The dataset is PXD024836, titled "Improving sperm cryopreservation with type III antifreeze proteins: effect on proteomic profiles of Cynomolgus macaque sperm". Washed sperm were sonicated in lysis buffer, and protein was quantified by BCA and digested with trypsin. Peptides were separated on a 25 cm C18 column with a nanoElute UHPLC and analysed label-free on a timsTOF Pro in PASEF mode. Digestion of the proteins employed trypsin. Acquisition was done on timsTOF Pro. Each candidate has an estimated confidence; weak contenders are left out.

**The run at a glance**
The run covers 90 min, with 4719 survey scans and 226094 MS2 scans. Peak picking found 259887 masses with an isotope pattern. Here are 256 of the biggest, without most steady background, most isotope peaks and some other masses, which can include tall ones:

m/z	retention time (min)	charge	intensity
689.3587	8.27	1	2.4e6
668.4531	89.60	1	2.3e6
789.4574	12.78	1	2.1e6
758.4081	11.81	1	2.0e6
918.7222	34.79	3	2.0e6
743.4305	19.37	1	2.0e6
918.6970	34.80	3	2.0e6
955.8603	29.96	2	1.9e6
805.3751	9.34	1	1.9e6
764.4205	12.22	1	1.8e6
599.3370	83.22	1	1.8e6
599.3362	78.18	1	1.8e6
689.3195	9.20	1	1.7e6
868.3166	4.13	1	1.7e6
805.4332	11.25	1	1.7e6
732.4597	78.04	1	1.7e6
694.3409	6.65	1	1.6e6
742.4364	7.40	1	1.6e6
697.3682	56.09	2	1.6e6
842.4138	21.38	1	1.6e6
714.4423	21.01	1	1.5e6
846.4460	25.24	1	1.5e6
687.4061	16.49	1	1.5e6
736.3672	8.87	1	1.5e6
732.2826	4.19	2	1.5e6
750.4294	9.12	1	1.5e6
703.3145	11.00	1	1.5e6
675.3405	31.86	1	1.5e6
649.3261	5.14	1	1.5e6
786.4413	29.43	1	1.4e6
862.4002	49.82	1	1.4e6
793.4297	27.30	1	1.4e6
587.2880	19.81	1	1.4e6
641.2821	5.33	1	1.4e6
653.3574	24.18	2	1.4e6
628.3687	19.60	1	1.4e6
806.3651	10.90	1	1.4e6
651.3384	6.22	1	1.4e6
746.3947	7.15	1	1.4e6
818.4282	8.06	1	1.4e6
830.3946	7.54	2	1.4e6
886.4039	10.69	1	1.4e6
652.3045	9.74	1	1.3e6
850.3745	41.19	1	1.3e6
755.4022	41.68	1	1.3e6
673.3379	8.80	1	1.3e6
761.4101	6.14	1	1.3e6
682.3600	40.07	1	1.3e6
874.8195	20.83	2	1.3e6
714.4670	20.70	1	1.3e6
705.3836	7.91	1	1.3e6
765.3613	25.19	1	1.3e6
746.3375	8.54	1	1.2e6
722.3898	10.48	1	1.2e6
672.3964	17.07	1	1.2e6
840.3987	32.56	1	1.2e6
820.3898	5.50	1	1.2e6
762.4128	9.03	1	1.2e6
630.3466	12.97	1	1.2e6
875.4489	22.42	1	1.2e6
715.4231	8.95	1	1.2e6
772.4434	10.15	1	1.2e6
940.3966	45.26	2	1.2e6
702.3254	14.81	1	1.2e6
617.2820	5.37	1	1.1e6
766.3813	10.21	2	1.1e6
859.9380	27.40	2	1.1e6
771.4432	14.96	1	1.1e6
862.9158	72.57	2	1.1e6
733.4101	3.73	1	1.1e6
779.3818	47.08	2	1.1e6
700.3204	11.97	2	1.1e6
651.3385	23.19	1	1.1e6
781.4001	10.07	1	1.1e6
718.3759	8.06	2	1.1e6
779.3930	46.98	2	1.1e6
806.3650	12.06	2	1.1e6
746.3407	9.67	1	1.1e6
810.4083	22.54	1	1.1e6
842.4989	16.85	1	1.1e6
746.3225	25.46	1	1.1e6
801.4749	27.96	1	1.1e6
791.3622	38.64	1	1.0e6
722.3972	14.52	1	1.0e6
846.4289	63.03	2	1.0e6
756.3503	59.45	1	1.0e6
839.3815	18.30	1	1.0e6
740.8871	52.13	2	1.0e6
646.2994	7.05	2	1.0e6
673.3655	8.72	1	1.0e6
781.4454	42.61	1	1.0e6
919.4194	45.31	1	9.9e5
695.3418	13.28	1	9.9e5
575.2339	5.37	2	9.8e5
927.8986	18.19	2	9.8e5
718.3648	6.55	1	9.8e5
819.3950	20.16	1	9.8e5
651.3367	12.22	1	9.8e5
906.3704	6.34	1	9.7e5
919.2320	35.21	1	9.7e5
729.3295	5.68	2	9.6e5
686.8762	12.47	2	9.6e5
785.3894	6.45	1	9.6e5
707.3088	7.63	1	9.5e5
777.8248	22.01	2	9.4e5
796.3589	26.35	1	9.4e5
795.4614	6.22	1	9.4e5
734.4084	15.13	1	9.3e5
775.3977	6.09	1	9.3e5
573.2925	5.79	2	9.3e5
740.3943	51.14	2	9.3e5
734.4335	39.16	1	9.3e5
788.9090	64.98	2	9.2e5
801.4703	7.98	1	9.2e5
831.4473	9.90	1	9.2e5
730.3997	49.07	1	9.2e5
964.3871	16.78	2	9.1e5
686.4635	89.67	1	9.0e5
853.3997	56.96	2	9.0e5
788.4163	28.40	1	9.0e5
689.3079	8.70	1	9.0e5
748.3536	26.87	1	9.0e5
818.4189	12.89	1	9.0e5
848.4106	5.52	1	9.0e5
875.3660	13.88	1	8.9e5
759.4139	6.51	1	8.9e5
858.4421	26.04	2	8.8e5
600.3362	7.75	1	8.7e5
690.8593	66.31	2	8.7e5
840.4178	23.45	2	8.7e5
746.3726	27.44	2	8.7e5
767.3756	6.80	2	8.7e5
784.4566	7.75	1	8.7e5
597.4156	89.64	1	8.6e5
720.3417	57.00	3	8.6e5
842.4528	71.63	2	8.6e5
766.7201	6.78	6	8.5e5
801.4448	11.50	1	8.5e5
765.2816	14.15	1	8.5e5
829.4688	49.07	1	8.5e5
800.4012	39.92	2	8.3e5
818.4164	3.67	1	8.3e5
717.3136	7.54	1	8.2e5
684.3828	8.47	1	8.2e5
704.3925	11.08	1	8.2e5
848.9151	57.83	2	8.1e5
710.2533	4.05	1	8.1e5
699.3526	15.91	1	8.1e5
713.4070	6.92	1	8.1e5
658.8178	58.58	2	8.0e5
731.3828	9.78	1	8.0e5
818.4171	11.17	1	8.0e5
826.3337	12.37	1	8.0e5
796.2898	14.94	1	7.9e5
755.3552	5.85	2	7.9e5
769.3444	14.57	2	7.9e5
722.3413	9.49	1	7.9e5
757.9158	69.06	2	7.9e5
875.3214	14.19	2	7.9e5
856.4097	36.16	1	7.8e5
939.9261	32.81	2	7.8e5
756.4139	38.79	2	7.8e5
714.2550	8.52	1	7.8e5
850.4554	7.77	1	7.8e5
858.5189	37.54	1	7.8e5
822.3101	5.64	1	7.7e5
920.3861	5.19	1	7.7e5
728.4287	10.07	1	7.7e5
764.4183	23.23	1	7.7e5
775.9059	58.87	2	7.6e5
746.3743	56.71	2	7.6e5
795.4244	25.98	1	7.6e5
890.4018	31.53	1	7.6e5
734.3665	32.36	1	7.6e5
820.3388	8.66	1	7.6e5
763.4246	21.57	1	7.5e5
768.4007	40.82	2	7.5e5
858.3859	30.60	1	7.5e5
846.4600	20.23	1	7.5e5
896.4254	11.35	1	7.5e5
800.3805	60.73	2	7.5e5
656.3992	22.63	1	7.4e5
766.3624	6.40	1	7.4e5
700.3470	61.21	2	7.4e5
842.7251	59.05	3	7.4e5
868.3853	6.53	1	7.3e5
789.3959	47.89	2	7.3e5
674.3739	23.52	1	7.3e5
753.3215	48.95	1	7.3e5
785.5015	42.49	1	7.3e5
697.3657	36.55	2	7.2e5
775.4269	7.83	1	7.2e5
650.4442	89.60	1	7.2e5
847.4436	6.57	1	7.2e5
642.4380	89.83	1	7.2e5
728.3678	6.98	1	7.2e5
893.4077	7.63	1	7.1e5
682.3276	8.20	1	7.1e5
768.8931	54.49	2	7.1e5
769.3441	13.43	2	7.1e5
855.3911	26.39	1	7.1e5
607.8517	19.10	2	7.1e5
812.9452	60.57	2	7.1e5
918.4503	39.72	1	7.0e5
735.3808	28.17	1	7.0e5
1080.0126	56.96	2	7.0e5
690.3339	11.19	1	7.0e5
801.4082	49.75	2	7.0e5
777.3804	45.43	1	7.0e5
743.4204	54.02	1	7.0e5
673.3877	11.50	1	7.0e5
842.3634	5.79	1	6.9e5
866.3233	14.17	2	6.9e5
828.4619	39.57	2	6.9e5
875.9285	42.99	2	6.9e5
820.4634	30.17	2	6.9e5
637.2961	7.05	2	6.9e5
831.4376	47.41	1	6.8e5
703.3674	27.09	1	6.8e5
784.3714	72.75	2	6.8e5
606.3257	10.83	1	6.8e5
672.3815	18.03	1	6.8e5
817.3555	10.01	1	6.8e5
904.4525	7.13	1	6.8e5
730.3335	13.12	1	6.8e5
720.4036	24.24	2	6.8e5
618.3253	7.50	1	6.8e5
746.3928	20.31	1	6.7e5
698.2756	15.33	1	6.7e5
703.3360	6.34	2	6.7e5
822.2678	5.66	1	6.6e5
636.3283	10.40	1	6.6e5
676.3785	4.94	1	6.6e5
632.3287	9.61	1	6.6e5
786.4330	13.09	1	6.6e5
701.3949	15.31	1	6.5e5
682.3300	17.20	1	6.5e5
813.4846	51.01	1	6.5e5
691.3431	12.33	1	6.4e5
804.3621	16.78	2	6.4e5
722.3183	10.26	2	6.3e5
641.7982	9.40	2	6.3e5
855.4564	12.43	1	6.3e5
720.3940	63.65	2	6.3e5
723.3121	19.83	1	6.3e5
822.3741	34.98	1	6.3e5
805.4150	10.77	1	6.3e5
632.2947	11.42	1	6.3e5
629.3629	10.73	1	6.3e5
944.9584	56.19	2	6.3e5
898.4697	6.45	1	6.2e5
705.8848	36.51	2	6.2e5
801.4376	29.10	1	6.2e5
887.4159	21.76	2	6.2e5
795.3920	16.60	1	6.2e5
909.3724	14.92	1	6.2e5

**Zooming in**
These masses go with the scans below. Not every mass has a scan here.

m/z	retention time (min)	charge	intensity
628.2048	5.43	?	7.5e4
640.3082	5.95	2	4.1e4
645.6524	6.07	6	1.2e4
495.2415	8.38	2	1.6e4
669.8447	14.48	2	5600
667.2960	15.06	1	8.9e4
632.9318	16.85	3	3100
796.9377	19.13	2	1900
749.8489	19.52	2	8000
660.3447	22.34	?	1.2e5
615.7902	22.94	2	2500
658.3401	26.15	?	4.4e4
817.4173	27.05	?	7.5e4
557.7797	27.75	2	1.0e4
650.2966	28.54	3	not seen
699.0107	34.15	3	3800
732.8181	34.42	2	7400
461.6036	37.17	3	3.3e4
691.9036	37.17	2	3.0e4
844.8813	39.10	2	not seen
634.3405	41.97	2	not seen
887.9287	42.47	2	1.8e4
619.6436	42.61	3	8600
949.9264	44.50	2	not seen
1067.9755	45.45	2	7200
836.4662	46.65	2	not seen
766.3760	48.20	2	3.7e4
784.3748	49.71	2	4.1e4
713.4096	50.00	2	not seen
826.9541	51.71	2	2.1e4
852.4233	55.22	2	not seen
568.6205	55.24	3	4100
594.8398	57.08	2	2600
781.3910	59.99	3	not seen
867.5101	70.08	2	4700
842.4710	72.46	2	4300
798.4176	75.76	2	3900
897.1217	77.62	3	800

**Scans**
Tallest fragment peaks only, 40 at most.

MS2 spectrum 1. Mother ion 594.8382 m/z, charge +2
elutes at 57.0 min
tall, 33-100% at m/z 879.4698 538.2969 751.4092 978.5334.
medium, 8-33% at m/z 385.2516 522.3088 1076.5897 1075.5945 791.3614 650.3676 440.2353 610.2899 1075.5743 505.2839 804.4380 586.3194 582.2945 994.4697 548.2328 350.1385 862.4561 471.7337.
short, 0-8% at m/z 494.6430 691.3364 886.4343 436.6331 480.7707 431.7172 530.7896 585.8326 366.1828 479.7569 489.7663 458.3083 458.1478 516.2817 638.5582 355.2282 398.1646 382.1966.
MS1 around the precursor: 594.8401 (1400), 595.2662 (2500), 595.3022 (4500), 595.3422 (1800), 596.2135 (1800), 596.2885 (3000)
Peptide: IPVQTQHPIR
Confidence in the match: 0.99
Fragment ions: y7 879.4698, y9++ 538.2969, y6 751.4092, y8 978.5334, y3 385.2516, y4 522.3088, y9 M+1 1076.5897, y9 1075.5945, y5 650.3676, y7++ 440.2353, y4-NH3 505.2839, b7 804.4380, parent-NH3++ 586.3194, y7-NH3 862.4561, y8-H2O++ 480.7707, y7-NH3++ 431.7172, parent-H2O++ 585.8326, y8++ 489.7663

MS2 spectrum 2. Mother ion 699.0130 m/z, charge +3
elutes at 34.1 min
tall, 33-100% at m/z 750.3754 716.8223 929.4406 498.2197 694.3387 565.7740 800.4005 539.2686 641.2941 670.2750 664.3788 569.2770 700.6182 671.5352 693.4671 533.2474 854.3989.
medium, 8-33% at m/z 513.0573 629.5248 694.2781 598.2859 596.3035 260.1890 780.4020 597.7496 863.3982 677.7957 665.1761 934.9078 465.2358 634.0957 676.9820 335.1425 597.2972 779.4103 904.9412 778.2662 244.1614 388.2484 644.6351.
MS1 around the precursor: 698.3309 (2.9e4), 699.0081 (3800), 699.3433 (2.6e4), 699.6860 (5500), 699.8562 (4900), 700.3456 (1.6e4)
Peptide: unknown

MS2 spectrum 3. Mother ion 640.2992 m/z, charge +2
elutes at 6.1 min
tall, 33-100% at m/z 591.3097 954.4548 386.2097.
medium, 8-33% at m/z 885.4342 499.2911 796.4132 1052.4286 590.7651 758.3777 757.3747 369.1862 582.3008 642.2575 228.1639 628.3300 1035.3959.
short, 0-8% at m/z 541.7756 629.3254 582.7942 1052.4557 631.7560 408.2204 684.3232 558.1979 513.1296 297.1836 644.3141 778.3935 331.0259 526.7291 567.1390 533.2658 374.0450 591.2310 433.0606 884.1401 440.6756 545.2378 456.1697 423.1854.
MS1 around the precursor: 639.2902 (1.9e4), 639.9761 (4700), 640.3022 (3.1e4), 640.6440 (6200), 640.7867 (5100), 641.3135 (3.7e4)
Peptide: VKS[Phospho]QEEIPNR
Confidence in the match: 0.99
Fragment ions: parent-H3PO4++ 591.3097, y8-H3PO4 954.4548, y3 386.2097, y7 885.4342, y4 499.2911, b7-H3PO4 796.4132, y8 1052.4286, y9++ 590.7651, y6 757.3747, y3-NH3 369.1862, y5 628.3300, y8-NH3 1035.3959, y9-H3PO4++ 541.7756

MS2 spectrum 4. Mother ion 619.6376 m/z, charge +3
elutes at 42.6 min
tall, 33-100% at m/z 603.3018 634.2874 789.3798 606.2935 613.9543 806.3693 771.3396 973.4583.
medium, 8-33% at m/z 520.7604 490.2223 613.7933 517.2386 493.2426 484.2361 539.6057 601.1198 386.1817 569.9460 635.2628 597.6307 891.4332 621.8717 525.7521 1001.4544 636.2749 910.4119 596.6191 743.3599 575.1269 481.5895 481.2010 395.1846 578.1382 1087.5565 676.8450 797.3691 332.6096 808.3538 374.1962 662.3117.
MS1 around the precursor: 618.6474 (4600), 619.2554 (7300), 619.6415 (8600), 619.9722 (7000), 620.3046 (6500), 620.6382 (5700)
Peptide: RDTFNHLT[Dehydrated]TWLEDAR
Confidence in the match: 0.50
Also possible: RDTFNHLTT[Dehydrated]WLEDAR (prob. 0.35)
Localization is not certain.
Fragment ions (top candidate): y5 603.3018, b5 634.2874, y6 789.3798, a5 606.2935, parent-NH3+++ 613.9543, b13++ 806.3693, b6 771.3396, y8 973.4583, y4 490.2223, b8++ 484.2361, b6++ 386.1817, b9-H2O++ 525.7521, b13-H2O++ 797.3691

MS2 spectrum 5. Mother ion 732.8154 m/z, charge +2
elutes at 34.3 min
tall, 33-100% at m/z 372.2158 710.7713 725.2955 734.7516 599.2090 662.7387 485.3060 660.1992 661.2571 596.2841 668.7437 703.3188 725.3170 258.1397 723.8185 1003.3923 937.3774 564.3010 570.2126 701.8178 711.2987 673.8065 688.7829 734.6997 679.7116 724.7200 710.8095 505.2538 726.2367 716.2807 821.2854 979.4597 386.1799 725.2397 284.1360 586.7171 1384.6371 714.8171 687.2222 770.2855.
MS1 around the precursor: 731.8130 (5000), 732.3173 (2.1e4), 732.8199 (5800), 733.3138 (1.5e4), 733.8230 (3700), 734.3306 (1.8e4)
Peptide: no reliable match

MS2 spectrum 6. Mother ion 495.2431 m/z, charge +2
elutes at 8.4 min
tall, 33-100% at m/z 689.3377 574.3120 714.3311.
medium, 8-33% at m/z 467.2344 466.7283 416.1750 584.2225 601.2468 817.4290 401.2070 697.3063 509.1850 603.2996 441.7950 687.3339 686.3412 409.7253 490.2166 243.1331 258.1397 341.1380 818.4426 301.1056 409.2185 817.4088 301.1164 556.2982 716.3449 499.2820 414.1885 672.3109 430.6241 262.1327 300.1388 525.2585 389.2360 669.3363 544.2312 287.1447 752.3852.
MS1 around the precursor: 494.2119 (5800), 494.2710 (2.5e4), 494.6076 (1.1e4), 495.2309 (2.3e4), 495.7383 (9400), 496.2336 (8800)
Peptide: GDKDGQLEK
Confidence in the match: 0.99
Fragment ions: y6 689.3377, y5 574.3120, b7 714.3311, y8++ M+1 467.2344, y8++ 466.7283, b4 416.1750, b6-NH3 584.2225, b6 601.2468, y7 817.4290, b7-NH3 697.3063, a7 686.3412, y2-H2O 258.1397, y7++ 409.2185, y5-H2O 556.2982, y4-H2O 499.2820, y6-NH3 672.3109, y3 389.2360

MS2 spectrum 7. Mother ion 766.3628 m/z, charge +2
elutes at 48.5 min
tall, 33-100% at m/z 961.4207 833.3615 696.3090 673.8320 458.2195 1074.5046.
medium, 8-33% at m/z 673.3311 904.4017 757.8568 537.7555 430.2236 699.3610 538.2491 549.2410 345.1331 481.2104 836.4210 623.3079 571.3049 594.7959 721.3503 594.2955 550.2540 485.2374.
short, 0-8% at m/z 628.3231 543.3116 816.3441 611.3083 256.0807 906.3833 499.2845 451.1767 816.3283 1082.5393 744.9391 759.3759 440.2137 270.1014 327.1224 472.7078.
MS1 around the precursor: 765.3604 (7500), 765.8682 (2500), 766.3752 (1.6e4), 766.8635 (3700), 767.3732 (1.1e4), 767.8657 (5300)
Peptide: ADTGLLGAHFVC[Carbamidomethyl]DR
Confidence in the match: 0.99
Fragment ions: y8 961.4207, y6 833.3615, y5 696.3090, y12++ M+1 673.8320, b5 458.2195, y9 1074.5046, y12++ 673.3311, y7 904.4017, parent-NH3++ 757.8568, y9++ 537.7555, a5 430.2236, b8 699.3610, y4 549.2410, b4 345.1331, y8++ 481.2104, b9 836.4210, b6 571.3049, y10++ M+1 594.7959, y10++ 594.2955, b7 628.3231, a6 543.3116, y6-NH3 816.3441, b5-H2O 440.2137

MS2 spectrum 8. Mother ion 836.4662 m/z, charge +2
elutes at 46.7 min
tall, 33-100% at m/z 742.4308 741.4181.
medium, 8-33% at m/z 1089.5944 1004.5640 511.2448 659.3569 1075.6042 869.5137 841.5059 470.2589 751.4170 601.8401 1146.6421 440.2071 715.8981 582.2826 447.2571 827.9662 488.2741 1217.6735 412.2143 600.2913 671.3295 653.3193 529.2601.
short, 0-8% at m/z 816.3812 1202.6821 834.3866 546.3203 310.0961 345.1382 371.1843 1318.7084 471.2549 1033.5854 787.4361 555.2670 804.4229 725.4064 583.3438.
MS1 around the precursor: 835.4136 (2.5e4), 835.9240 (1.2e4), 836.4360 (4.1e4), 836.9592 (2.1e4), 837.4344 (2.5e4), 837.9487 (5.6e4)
Peptide: VAALDLGYKPGVEAIR
Confidence in the match: 0.99
Fragment ions: y7 741.4181, y10 1089.5944, y12++ 659.3569, y8 869.5137, b5 470.2589, y14++ 751.4170, y11++ 601.8401, y13++ 715.8981, parent-NH3++ 827.9662, y4 488.2741, y11 1202.6821, y4-NH3 471.2549, b6 583.3438

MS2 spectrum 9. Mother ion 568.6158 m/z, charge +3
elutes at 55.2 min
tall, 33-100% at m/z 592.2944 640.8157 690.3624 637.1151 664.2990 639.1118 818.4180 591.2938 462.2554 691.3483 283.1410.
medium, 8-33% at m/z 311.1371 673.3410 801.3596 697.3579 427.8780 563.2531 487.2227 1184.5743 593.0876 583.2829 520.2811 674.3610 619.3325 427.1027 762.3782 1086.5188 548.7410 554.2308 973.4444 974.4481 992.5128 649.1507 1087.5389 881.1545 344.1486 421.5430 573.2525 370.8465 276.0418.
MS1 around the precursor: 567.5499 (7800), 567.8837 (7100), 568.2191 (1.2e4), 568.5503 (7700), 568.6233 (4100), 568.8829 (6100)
Peptide: FYIPPLATHTIC[Carbamidomethyl]DR
Confidence in the match: 0.99
Fragment ions: y10++ 592.2944, y11++ 640.8157, y5 664.2990, a2 283.1410, b2 311.1371, y6 801.3596, y12++ 697.3579, y4 563.2531, y8++ 487.2227, y10-H2O++ 583.2829, internal-PLATH 520.2811, y9 1086.5188, y8 973.4444, y8 M+1 974.4481

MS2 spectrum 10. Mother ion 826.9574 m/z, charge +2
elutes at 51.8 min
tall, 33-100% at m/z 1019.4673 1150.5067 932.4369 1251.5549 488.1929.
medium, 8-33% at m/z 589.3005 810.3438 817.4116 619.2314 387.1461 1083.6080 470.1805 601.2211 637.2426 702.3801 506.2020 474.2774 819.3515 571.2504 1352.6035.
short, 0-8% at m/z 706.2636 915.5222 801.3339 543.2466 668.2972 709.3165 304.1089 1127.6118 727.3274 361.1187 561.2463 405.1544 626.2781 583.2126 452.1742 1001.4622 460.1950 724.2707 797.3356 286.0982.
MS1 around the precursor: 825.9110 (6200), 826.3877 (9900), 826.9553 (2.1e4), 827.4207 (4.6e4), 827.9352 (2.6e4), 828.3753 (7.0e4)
Peptide: GIVGAQGPLGAGIALAC[Carbamidomethyl]K
Confidence in the match: 0.60
Fragment ions: y12 1127.6118

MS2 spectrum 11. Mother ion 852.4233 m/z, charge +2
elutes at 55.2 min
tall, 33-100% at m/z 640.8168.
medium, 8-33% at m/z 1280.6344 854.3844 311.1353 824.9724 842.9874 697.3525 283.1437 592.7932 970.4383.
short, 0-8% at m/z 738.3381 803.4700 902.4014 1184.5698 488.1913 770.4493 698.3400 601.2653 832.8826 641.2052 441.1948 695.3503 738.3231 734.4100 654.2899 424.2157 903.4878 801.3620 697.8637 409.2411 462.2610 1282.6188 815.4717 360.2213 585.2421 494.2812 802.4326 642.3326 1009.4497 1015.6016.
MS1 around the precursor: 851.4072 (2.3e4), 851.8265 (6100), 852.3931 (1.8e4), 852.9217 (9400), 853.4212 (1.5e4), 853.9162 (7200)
Same neutral mass as scan 9, in a different charge state and at about the same time. Shared peaks include scan 9's b2, y6, y11++ and y12++.
Peptide: FYIPPLATHTIC[Carbamidomethyl]DR
Confidence in the match: 0.80
Fragment ions: y11++ 640.8168, y11 1280.6344, b2 311.1353, y12++ 697.3525, a2 283.1437, y7 902.4014, b3 424.2157, b8 903.4878, y6 801.3620, b7 802.4326

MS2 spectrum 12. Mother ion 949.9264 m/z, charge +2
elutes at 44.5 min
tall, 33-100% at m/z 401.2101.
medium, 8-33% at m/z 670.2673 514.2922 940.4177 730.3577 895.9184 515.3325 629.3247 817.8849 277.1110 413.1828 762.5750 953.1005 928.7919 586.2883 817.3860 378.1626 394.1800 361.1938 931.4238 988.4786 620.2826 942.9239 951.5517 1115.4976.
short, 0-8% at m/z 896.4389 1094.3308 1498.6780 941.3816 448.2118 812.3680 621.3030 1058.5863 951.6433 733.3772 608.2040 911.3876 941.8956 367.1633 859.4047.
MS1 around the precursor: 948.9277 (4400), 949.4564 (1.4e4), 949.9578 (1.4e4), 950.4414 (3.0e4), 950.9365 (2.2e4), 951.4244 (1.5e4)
Peptide: YTFEEIQQ[Deamidated]ETDIPER
Confidence in the match: 0.45
Also possible: YTFEEIQ[Deamidated]QETDIPER (prob. 0.30); YTFEEIQQETDIPER via the M+1 peak (prob. 0.15)
Fragment ions (top candidate): y3 401.2101, b5 670.2673, y4 514.2922, y6 730.3577, y5 629.3247, y13++ 817.8849, internal-TFE 378.1626, b3-H2O 394.1800, b12 1498.6780, y7 859.4047

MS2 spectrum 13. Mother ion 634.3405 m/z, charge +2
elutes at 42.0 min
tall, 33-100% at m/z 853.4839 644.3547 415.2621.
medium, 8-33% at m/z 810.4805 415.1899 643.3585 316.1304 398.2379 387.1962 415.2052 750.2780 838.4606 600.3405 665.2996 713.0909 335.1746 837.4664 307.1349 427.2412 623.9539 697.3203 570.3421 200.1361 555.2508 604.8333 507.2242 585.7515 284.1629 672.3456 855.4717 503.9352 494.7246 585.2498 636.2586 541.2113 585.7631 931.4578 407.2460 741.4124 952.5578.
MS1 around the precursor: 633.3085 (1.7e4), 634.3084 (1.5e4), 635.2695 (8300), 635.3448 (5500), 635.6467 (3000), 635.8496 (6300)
Peptide: SPMVPLPMPK[Carbamyl]K
Confidence in the match: 0.35
Fragment ions: y7 853.4839, y3 415.2621, y5 643.3585, b3 316.1304, y3-NH3 398.2379, b4 415.2052, y7++ 427.2412, y8 952.5578

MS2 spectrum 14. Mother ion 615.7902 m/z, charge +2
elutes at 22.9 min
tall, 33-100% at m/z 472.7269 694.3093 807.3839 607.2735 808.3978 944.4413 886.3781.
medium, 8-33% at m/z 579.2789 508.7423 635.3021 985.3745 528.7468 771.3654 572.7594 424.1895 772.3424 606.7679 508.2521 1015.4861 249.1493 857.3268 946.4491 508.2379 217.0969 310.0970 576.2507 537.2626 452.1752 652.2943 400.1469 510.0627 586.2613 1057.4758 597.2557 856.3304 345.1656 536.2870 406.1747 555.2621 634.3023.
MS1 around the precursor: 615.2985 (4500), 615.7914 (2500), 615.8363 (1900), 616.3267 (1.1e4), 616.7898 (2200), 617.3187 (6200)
Peptide: NTAHLDQFER
Confidence in the match: 0.99
Fragment ions: y7++ 472.7269, y5 694.3093, y6 807.3839, parent-NH3++ 607.2735, y7 944.4413, y4 579.2789, b9++ 528.7468, b4 424.1895, y8++ 508.2521, y8 1015.4861, b5 537.2626, b6 652.2943, b4-H2O 406.1747, b6-H2O 634.3023

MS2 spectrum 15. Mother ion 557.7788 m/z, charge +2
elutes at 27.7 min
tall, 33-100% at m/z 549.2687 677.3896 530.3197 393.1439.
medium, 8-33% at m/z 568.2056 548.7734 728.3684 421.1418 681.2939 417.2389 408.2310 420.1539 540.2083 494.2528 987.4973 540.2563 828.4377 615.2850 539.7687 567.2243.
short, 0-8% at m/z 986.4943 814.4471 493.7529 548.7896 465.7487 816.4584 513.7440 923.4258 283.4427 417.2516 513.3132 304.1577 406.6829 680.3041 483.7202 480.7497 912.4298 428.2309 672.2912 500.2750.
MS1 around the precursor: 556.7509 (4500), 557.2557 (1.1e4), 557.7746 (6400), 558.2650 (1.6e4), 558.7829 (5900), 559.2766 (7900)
Peptide: QGDHFLLER
Confidence in the match: 0.99
Fragment ions: parent-NH3++ 549.2687, y5 677.3896, y4 530.3197, b5-NH3 568.2056, parent-H2O++ 548.7734, b4-NH3 421.1418, b6-NH3 681.2939, y3 417.2389, b4-H2O 420.1539, b5-H2O 567.2243, y8 986.4943, y6 814.4471, y8++ 493.7529, y2 304.1577, b6-H2O 680.3041

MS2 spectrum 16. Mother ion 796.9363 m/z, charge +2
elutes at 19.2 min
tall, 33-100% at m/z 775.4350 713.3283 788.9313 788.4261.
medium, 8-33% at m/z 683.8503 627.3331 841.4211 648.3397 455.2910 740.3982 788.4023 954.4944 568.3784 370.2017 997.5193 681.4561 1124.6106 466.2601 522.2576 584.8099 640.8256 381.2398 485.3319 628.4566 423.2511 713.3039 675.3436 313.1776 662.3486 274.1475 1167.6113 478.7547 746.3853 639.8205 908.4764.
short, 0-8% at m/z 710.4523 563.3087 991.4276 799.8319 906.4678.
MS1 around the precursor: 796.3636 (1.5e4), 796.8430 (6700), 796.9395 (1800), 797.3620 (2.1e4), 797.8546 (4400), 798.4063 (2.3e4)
Peptide: no reliable match

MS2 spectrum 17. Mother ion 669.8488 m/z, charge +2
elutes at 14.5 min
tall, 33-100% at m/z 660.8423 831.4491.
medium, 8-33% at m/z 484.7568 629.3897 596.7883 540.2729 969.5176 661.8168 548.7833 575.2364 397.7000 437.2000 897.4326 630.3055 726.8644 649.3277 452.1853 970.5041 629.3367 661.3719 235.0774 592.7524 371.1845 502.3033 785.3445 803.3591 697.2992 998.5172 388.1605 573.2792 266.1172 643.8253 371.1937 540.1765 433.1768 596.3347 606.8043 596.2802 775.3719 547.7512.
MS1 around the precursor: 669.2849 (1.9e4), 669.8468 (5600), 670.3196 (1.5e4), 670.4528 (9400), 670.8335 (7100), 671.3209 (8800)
Peptide: ELQHSDKPVGTK
Confidence in the match: 0.65
Fragment ions: parent-H2O++ 660.8423, y8 831.4491, y9++ 484.7568, y6 629.3897, b11++ 596.7883, y10-NH3++ 540.2729, y10++ 548.7833, b3 371.1937, y11-H2O++ 596.3347

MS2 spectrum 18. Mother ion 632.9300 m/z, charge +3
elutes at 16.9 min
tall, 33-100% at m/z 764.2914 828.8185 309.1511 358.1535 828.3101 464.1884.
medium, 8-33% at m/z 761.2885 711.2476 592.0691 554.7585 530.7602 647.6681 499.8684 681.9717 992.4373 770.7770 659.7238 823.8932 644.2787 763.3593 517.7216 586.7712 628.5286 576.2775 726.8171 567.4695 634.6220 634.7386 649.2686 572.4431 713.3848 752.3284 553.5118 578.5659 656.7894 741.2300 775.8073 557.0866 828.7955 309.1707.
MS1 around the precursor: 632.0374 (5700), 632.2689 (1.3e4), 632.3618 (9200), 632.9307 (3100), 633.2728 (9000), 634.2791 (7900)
Peptide: LKPPNYC[Carbamidomethyl]EMDGQC[Carbamidomethyl]ER
Confidence in the match: 0.80
Fragment ions: y6 764.2914, y13++ M+1 828.8185, internal-PPN 309.1511, y13++ 828.3101, y3 464.1884, internal-PPNYC[Carbamidomethyl]E 761.2885, y12-H2O++ 770.7770, b11-H2O++ 644.2787, y5 649.2686, b6 713.3848

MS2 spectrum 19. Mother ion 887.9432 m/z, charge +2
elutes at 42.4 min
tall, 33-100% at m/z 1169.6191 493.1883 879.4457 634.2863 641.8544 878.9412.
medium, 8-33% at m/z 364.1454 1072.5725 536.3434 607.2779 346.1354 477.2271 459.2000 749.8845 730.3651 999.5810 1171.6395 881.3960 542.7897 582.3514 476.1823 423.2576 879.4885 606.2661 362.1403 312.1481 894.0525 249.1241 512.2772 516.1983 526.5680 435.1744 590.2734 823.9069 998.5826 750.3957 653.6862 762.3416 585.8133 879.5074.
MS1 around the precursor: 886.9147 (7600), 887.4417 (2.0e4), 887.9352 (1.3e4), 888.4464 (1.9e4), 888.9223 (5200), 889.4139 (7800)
Peptide: EFSEIPGHQVDILYK
Confidence in the match: 0.99
Fragment ions: y10 1169.6191, b4 493.1883, parent-NH3++ 879.4457, internal-PGHQVD 634.2863, y11++ 641.8544, parent-H2O++ 878.9412, b3 364.1454, y9 1072.5725, y4 536.3434, b3-H2O 346.1354, internal-FSEI 477.2271, y13++ 749.8845, y3 423.2576, b5 606.2661, a2 249.1241

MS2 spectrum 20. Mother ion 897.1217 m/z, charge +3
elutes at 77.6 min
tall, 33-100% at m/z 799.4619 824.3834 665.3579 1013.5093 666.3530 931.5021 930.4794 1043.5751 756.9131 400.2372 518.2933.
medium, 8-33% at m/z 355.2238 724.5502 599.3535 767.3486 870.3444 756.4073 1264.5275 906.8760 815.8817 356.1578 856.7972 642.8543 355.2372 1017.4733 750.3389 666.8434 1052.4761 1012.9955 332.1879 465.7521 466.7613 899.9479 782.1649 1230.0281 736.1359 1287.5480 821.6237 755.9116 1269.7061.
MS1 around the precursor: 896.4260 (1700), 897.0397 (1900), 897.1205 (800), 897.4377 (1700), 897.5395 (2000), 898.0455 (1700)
Peptide: LQLFYPEC[Carbamidomethyl]QPEQILMPINSQLK
Confidence in the match: 0.90
Fragment ions: y7 799.4619, b5 665.3579, y8 930.4794, y9 1043.5751, y7++ 400.2372, y13++ M+1 756.4073, y11++ 642.8543, b3 355.2372, y17++ 1012.9955, y8++ 465.7521, y15++ 899.9479, y13++ 755.9116

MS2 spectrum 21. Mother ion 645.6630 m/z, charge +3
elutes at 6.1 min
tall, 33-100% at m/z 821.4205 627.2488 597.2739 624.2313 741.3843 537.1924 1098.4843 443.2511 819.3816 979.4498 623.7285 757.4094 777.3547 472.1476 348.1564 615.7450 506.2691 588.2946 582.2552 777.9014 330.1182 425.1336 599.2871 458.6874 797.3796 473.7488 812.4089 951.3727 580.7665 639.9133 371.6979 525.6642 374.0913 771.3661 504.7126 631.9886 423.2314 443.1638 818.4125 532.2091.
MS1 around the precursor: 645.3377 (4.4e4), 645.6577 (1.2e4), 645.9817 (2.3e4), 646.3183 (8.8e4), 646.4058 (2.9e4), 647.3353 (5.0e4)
Peptide: HLSPAASQEEKPDVK[Carbamyl]QK
Confidence in the match: 0.15
Also possible: HLSPAASQEEKPDVKQK[Carbamyl] (prob. 0.15)
Localization is not certain.
Fragment ions (top candidate): y6 757.4094, b5 506.2691

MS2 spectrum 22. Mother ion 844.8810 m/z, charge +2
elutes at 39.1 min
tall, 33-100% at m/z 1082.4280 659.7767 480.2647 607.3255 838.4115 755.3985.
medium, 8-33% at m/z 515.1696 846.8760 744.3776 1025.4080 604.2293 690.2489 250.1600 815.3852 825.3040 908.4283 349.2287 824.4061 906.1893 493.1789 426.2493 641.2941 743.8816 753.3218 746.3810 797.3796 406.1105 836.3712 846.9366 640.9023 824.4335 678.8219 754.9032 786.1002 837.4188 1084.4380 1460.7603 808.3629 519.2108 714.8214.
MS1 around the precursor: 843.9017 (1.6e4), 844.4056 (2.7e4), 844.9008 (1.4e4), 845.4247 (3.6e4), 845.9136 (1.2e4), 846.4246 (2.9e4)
Peptide: unassigned

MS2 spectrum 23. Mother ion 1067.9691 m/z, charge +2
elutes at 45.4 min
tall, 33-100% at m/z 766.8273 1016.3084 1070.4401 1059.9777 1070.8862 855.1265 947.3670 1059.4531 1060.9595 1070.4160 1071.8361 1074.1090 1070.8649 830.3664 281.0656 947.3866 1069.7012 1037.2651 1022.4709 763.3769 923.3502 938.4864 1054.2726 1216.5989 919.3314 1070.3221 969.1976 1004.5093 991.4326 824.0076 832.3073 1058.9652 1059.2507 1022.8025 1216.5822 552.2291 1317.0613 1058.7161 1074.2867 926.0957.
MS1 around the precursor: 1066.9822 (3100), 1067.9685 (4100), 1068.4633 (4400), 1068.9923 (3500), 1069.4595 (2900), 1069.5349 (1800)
Peptide: FC[Carbamidomethyl]C[Carbamidomethyl]HGGLSPDLQSMEQIR
Confidence in the match: 0.60
Fragment ions: parent-NH3++ 1059.4531, y6 763.3769, y10 1216.5989, y8 1004.5093, b7 832.3073, parent-H2O++ 1058.9652

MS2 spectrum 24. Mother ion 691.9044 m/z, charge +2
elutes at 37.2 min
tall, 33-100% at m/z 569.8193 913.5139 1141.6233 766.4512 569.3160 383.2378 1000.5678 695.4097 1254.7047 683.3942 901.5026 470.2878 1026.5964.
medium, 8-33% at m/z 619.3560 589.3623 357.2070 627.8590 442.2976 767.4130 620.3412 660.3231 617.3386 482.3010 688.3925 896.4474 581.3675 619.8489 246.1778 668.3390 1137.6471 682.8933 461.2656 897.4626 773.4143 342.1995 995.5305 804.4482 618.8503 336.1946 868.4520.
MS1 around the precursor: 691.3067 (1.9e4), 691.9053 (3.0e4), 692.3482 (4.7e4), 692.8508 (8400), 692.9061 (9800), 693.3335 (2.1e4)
Peptide: KLDLFANVVHVK
Confidence in the match: 0.99
Fragment ions: y8 913.5139, y10 1141.6233, y7 766.4512, b10++ 569.3160, y3 383.2378, b9 1000.5678, y6 695.4097, y11 1254.7047, parent-NH3++ 683.3942, b8 901.5026, b4 470.2878, y9 1026.5964, b3 357.2070, y11++ 627.8590, a4 442.2976, y4 482.3010, b6 688.3925, y5 581.3675, y2 246.1778, parent-H2O++ 682.8933, internal-LDL 342.1995, b11++ 618.8503

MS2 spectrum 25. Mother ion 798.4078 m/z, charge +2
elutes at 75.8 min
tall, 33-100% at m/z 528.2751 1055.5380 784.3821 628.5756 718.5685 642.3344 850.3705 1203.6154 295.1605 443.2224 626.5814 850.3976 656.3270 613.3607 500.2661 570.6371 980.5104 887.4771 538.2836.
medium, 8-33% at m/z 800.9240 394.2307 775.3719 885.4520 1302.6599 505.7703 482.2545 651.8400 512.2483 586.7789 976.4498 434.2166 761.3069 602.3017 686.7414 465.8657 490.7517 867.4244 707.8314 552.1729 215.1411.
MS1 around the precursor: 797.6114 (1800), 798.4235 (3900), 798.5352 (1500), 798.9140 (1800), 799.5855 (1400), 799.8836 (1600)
Peptide: QQGTQLQTIGFVLY
Confidence in the match: 0.70
Fragment ions: b10 1055.5380, b7 784.3821, y2 295.1605, b6 656.3270, b9-H2O 980.5104, y3 394.2307, b8 885.4520, b8-H2O 867.4244

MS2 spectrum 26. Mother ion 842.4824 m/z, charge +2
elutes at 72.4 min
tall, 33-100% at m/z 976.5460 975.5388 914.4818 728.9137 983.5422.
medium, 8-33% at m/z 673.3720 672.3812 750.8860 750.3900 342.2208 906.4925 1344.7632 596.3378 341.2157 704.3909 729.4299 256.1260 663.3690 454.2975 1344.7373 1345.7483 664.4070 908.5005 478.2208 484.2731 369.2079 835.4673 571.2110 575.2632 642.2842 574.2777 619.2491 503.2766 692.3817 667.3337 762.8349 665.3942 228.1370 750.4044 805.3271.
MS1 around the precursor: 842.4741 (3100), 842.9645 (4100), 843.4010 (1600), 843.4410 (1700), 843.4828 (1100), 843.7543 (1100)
Peptide: LNLPTGIPIVYELNK
Confidence in the match: 0.60
Fragment ions: y8 M+1 976.5460, y8 975.5388, y13++ 728.9137, y12++ 672.3812, b6 596.3378, b3 341.2157, internal-PTG 256.1260, y12-H2O++ 663.3690, internal-LPTG 369.2079, y4 503.2766, b7-NH3 692.3817, b2 228.1370

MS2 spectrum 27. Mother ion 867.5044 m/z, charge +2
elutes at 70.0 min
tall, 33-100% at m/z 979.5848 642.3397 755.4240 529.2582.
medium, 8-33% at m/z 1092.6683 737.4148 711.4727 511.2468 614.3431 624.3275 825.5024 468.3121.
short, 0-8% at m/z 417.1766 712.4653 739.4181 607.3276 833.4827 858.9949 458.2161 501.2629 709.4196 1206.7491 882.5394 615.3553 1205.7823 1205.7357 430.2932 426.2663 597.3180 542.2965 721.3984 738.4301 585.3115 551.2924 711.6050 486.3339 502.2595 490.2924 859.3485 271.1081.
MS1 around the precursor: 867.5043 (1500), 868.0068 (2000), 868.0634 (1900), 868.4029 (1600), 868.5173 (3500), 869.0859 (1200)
Peptide: AATDGLLLPGNPAIGILK
Confidence in the match: 0.90
Fragment ions: y10 979.5848, b7 642.3397, b8 755.4240, b6 529.2582, y11 1092.6683, b8-H2O 737.4148, y7 711.4727, b6-H2O 511.2468, a7 614.3431, b7-H2O 624.3275, parent-NH3++ 858.9949, a6 501.2629, y9 882.5394, y4 430.2932, y10++ 490.2924

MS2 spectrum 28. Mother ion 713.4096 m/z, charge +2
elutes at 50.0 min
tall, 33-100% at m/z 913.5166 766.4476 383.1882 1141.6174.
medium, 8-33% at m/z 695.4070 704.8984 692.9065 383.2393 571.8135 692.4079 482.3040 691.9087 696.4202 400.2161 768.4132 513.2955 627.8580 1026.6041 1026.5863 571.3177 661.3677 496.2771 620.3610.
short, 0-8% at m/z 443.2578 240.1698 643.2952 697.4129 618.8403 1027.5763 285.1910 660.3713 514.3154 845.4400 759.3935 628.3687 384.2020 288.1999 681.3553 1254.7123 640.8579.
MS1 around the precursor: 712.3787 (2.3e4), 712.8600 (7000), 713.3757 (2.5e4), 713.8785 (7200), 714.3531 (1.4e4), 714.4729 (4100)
Relative to scan 24, the neutral mass is about 43.01 Da heavier. Recurring here: that scan's y4, y6, y7, y8, y9, y10, y11 and y11++. Shifted by that mass: that scan's b3 to 400.2161, b4 to 513.2955.
Peptide: K[Carbamyl]LDLFANVVHVK
Confidence in the match: 0.85
Also possible: [Carbamyl]-KLDLFANVVHVK (prob. 0.05)
Localization is not certain.
Fragment ions (top candidate): y8 913.5166, y7 766.4476, b3-NH3 383.1882, y10 1141.6174, y6 695.4070, parent-NH3++ 704.8984, y3 383.2393, y4 482.3040, b3 400.2161, b4 513.2955, y11++ 627.8580, y9 1026.6041, y10++ 571.3177, b4-NH3 496.2771, b2 285.1910, b5 660.3713, b7 845.4400, y11 1254.7123

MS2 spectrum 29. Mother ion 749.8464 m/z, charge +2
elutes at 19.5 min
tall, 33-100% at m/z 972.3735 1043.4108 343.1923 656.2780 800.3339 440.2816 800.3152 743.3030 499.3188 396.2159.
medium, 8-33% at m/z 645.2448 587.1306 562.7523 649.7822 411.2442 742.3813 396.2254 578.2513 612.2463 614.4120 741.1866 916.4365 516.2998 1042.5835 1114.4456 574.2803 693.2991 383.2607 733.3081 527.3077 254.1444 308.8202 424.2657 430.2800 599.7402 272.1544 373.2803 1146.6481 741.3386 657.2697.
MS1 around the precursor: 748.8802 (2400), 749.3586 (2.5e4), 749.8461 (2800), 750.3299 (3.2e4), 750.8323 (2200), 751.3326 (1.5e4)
Peptide: LSALAAGDGSGYTC[Carbamidomethyl]R
Confidence in the match: 0.99
Fragment ions: y9 972.3735, y10 1043.4108, internal-SALA 343.1923, y5 656.2780, y7 800.3339, y6 743.3030, a6 499.3188, y13++ 649.7822, y11 1114.4456, y14++ 693.2991, b6 527.3077, b3-H2O 254.1444, b3 272.1544, parent-NH3++ 741.3386

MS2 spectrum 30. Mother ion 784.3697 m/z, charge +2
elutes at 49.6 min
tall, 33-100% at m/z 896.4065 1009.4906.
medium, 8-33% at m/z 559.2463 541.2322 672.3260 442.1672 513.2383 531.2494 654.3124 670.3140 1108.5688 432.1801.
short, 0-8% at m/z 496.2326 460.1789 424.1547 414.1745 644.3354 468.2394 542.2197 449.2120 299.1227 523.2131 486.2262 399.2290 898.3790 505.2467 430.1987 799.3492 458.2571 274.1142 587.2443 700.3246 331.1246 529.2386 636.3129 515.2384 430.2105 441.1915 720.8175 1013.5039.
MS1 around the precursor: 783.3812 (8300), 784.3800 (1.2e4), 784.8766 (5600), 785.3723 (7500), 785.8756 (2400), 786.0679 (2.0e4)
Peptide: EGSWVIPESC[Carbamidomethyl]LYK
Confidence in the match: 0.90
Fragment ions: y7 896.4065, y8 1009.4906, b5 559.2463, b5-H2O 541.2322, b6 672.3260, b4-H2O 442.1672, a5 531.2494, b6-H2O 654.3124, y5 670.3140, y9 1108.5688, a4 432.1801, b4 460.1789, a6 644.3354, y8++ 505.2467, y6 799.3492, internal-SW 274.1142, internal-PESC[Carbamidomethyl]L 587.2443

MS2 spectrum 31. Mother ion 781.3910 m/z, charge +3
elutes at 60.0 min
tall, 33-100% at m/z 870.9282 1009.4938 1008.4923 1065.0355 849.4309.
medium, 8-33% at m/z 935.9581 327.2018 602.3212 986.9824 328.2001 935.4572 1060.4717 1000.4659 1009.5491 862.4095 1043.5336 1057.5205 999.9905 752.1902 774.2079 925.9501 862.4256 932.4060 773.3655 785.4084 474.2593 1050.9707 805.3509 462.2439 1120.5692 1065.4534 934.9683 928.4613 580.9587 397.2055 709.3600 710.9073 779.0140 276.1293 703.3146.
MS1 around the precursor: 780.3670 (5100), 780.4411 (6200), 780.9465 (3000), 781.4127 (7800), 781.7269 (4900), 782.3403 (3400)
Peptide: NVIFQPVAELK[Carbamyl]QQTDFEHR
Confidence in the match: 0.35
Fragment ions: y14++ 870.9282, y16++ 1008.4923, y17++ 1065.0355, b3 327.2018, b5 602.3212, y8 1060.4717, y16-NH3++ 999.9905, y15-H2O++ 925.9501, y14-NH3++ 862.4256, y7 932.4060, b4 474.2593, y15++ 934.9683, internal-PVAE 397.2055, y5 703.3146

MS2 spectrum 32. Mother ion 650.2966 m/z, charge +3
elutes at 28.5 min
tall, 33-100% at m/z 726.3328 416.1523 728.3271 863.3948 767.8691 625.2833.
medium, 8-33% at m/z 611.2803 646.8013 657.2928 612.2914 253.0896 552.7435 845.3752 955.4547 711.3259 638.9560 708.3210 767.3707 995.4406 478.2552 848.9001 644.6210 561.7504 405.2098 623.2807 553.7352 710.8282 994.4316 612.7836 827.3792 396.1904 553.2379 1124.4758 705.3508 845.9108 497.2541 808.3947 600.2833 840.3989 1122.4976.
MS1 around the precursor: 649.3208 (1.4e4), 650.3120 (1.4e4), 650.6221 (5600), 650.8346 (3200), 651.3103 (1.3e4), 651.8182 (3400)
Peptide: DHYLQAVQMHTEFSSR
Confidence in the match: 0.99
Fragment ions: y6 726.3328, b3 416.1523, b6 728.3271, y7 863.3948, y13++ M+1 767.8691, y5 625.2833, y10++ 611.2803, y11++ 646.8013, b5 657.2928, b2 253.0896, y9-H2O++ 552.7435, y7-H2O 845.3752, b8 955.4547, y6-H2O 708.3210, y13++ 767.3707, y14++ 848.9001, parent-NH3+++ 644.6210, y9++ 561.7504, internal-YLQ 405.2098, y9-NH3++ M+1 553.7352, y12++ 710.8282, y8 994.4316, y9-NH3++ 553.2379, y14-NH3++ 840.3989, y9 1122.4976

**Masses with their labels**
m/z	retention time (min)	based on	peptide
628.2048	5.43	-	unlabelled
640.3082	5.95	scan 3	VKS[Phospho]QEEIPNR
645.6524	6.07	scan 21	HLSPAASQEEKPDVK[Carbamyl]QK (only a guess)
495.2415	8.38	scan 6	GDKDGQLEK
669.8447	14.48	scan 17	ELQHSDKPVGTK (uncertain)
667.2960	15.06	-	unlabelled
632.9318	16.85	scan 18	LKPPNYC[Carbamidomethyl]EMDGQC[Carbamidomethyl]ER (uncertain)
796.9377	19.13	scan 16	unlabelled
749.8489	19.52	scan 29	LSALAAGDGSGYTC[Carbamidomethyl]R
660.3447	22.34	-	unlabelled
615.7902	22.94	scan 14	NTAHLDQFER
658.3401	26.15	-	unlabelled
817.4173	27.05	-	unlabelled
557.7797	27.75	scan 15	QGDHFLLER
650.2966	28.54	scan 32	DHYLQAVQMHTEFSSR
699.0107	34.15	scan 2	unlabelled
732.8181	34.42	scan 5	unlabelled
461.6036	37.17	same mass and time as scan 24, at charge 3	KLDLFANVVHVK
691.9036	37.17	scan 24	KLDLFANVVHVK
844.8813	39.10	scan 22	unlabelled
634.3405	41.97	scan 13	SPMVPLPMPK[Carbamyl]K (only a guess)
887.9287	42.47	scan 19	EFSEIPGHQVDILYK
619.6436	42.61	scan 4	RDTFNHLT[Dehydrated]TWLEDAR (site uncertain)
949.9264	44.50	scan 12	YTFEEIQQ[Deamidated]ETDIPER (modification uncertain)
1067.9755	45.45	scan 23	FC[Carbamidomethyl]C[Carbamidomethyl]HGGLSPDLQSMEQIR (uncertain)
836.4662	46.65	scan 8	VAALDLGYKPGVEAIR
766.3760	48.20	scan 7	ADTGLLGAHFVC[Carbamidomethyl]DR
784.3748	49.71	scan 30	EGSWVIPESC[Carbamidomethyl]LYK
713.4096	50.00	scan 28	K[Carbamyl]LDLFANVVHVK (site uncertain)
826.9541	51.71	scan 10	GIVGAQGPLGAGIALAC[Carbamidomethyl]K (uncertain)
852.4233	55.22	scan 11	FYIPPLATHTIC[Carbamidomethyl]DR (uncertain)
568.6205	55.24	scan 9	FYIPPLATHTIC[Carbamidomethyl]DR
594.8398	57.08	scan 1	IPVQTQHPIR
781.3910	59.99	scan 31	NVIFQPVAELK[Carbamyl]QQTDFEHR (only a guess)
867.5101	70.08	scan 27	AATDGLLLPGNPAIGILK
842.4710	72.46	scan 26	LNLPTGIPIVYELNK (uncertain)
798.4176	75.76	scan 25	QQGTQLQTIGFVLY (uncertain)
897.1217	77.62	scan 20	LQLFYPEC[Carbamidomethyl]QPEQILMPINSQLK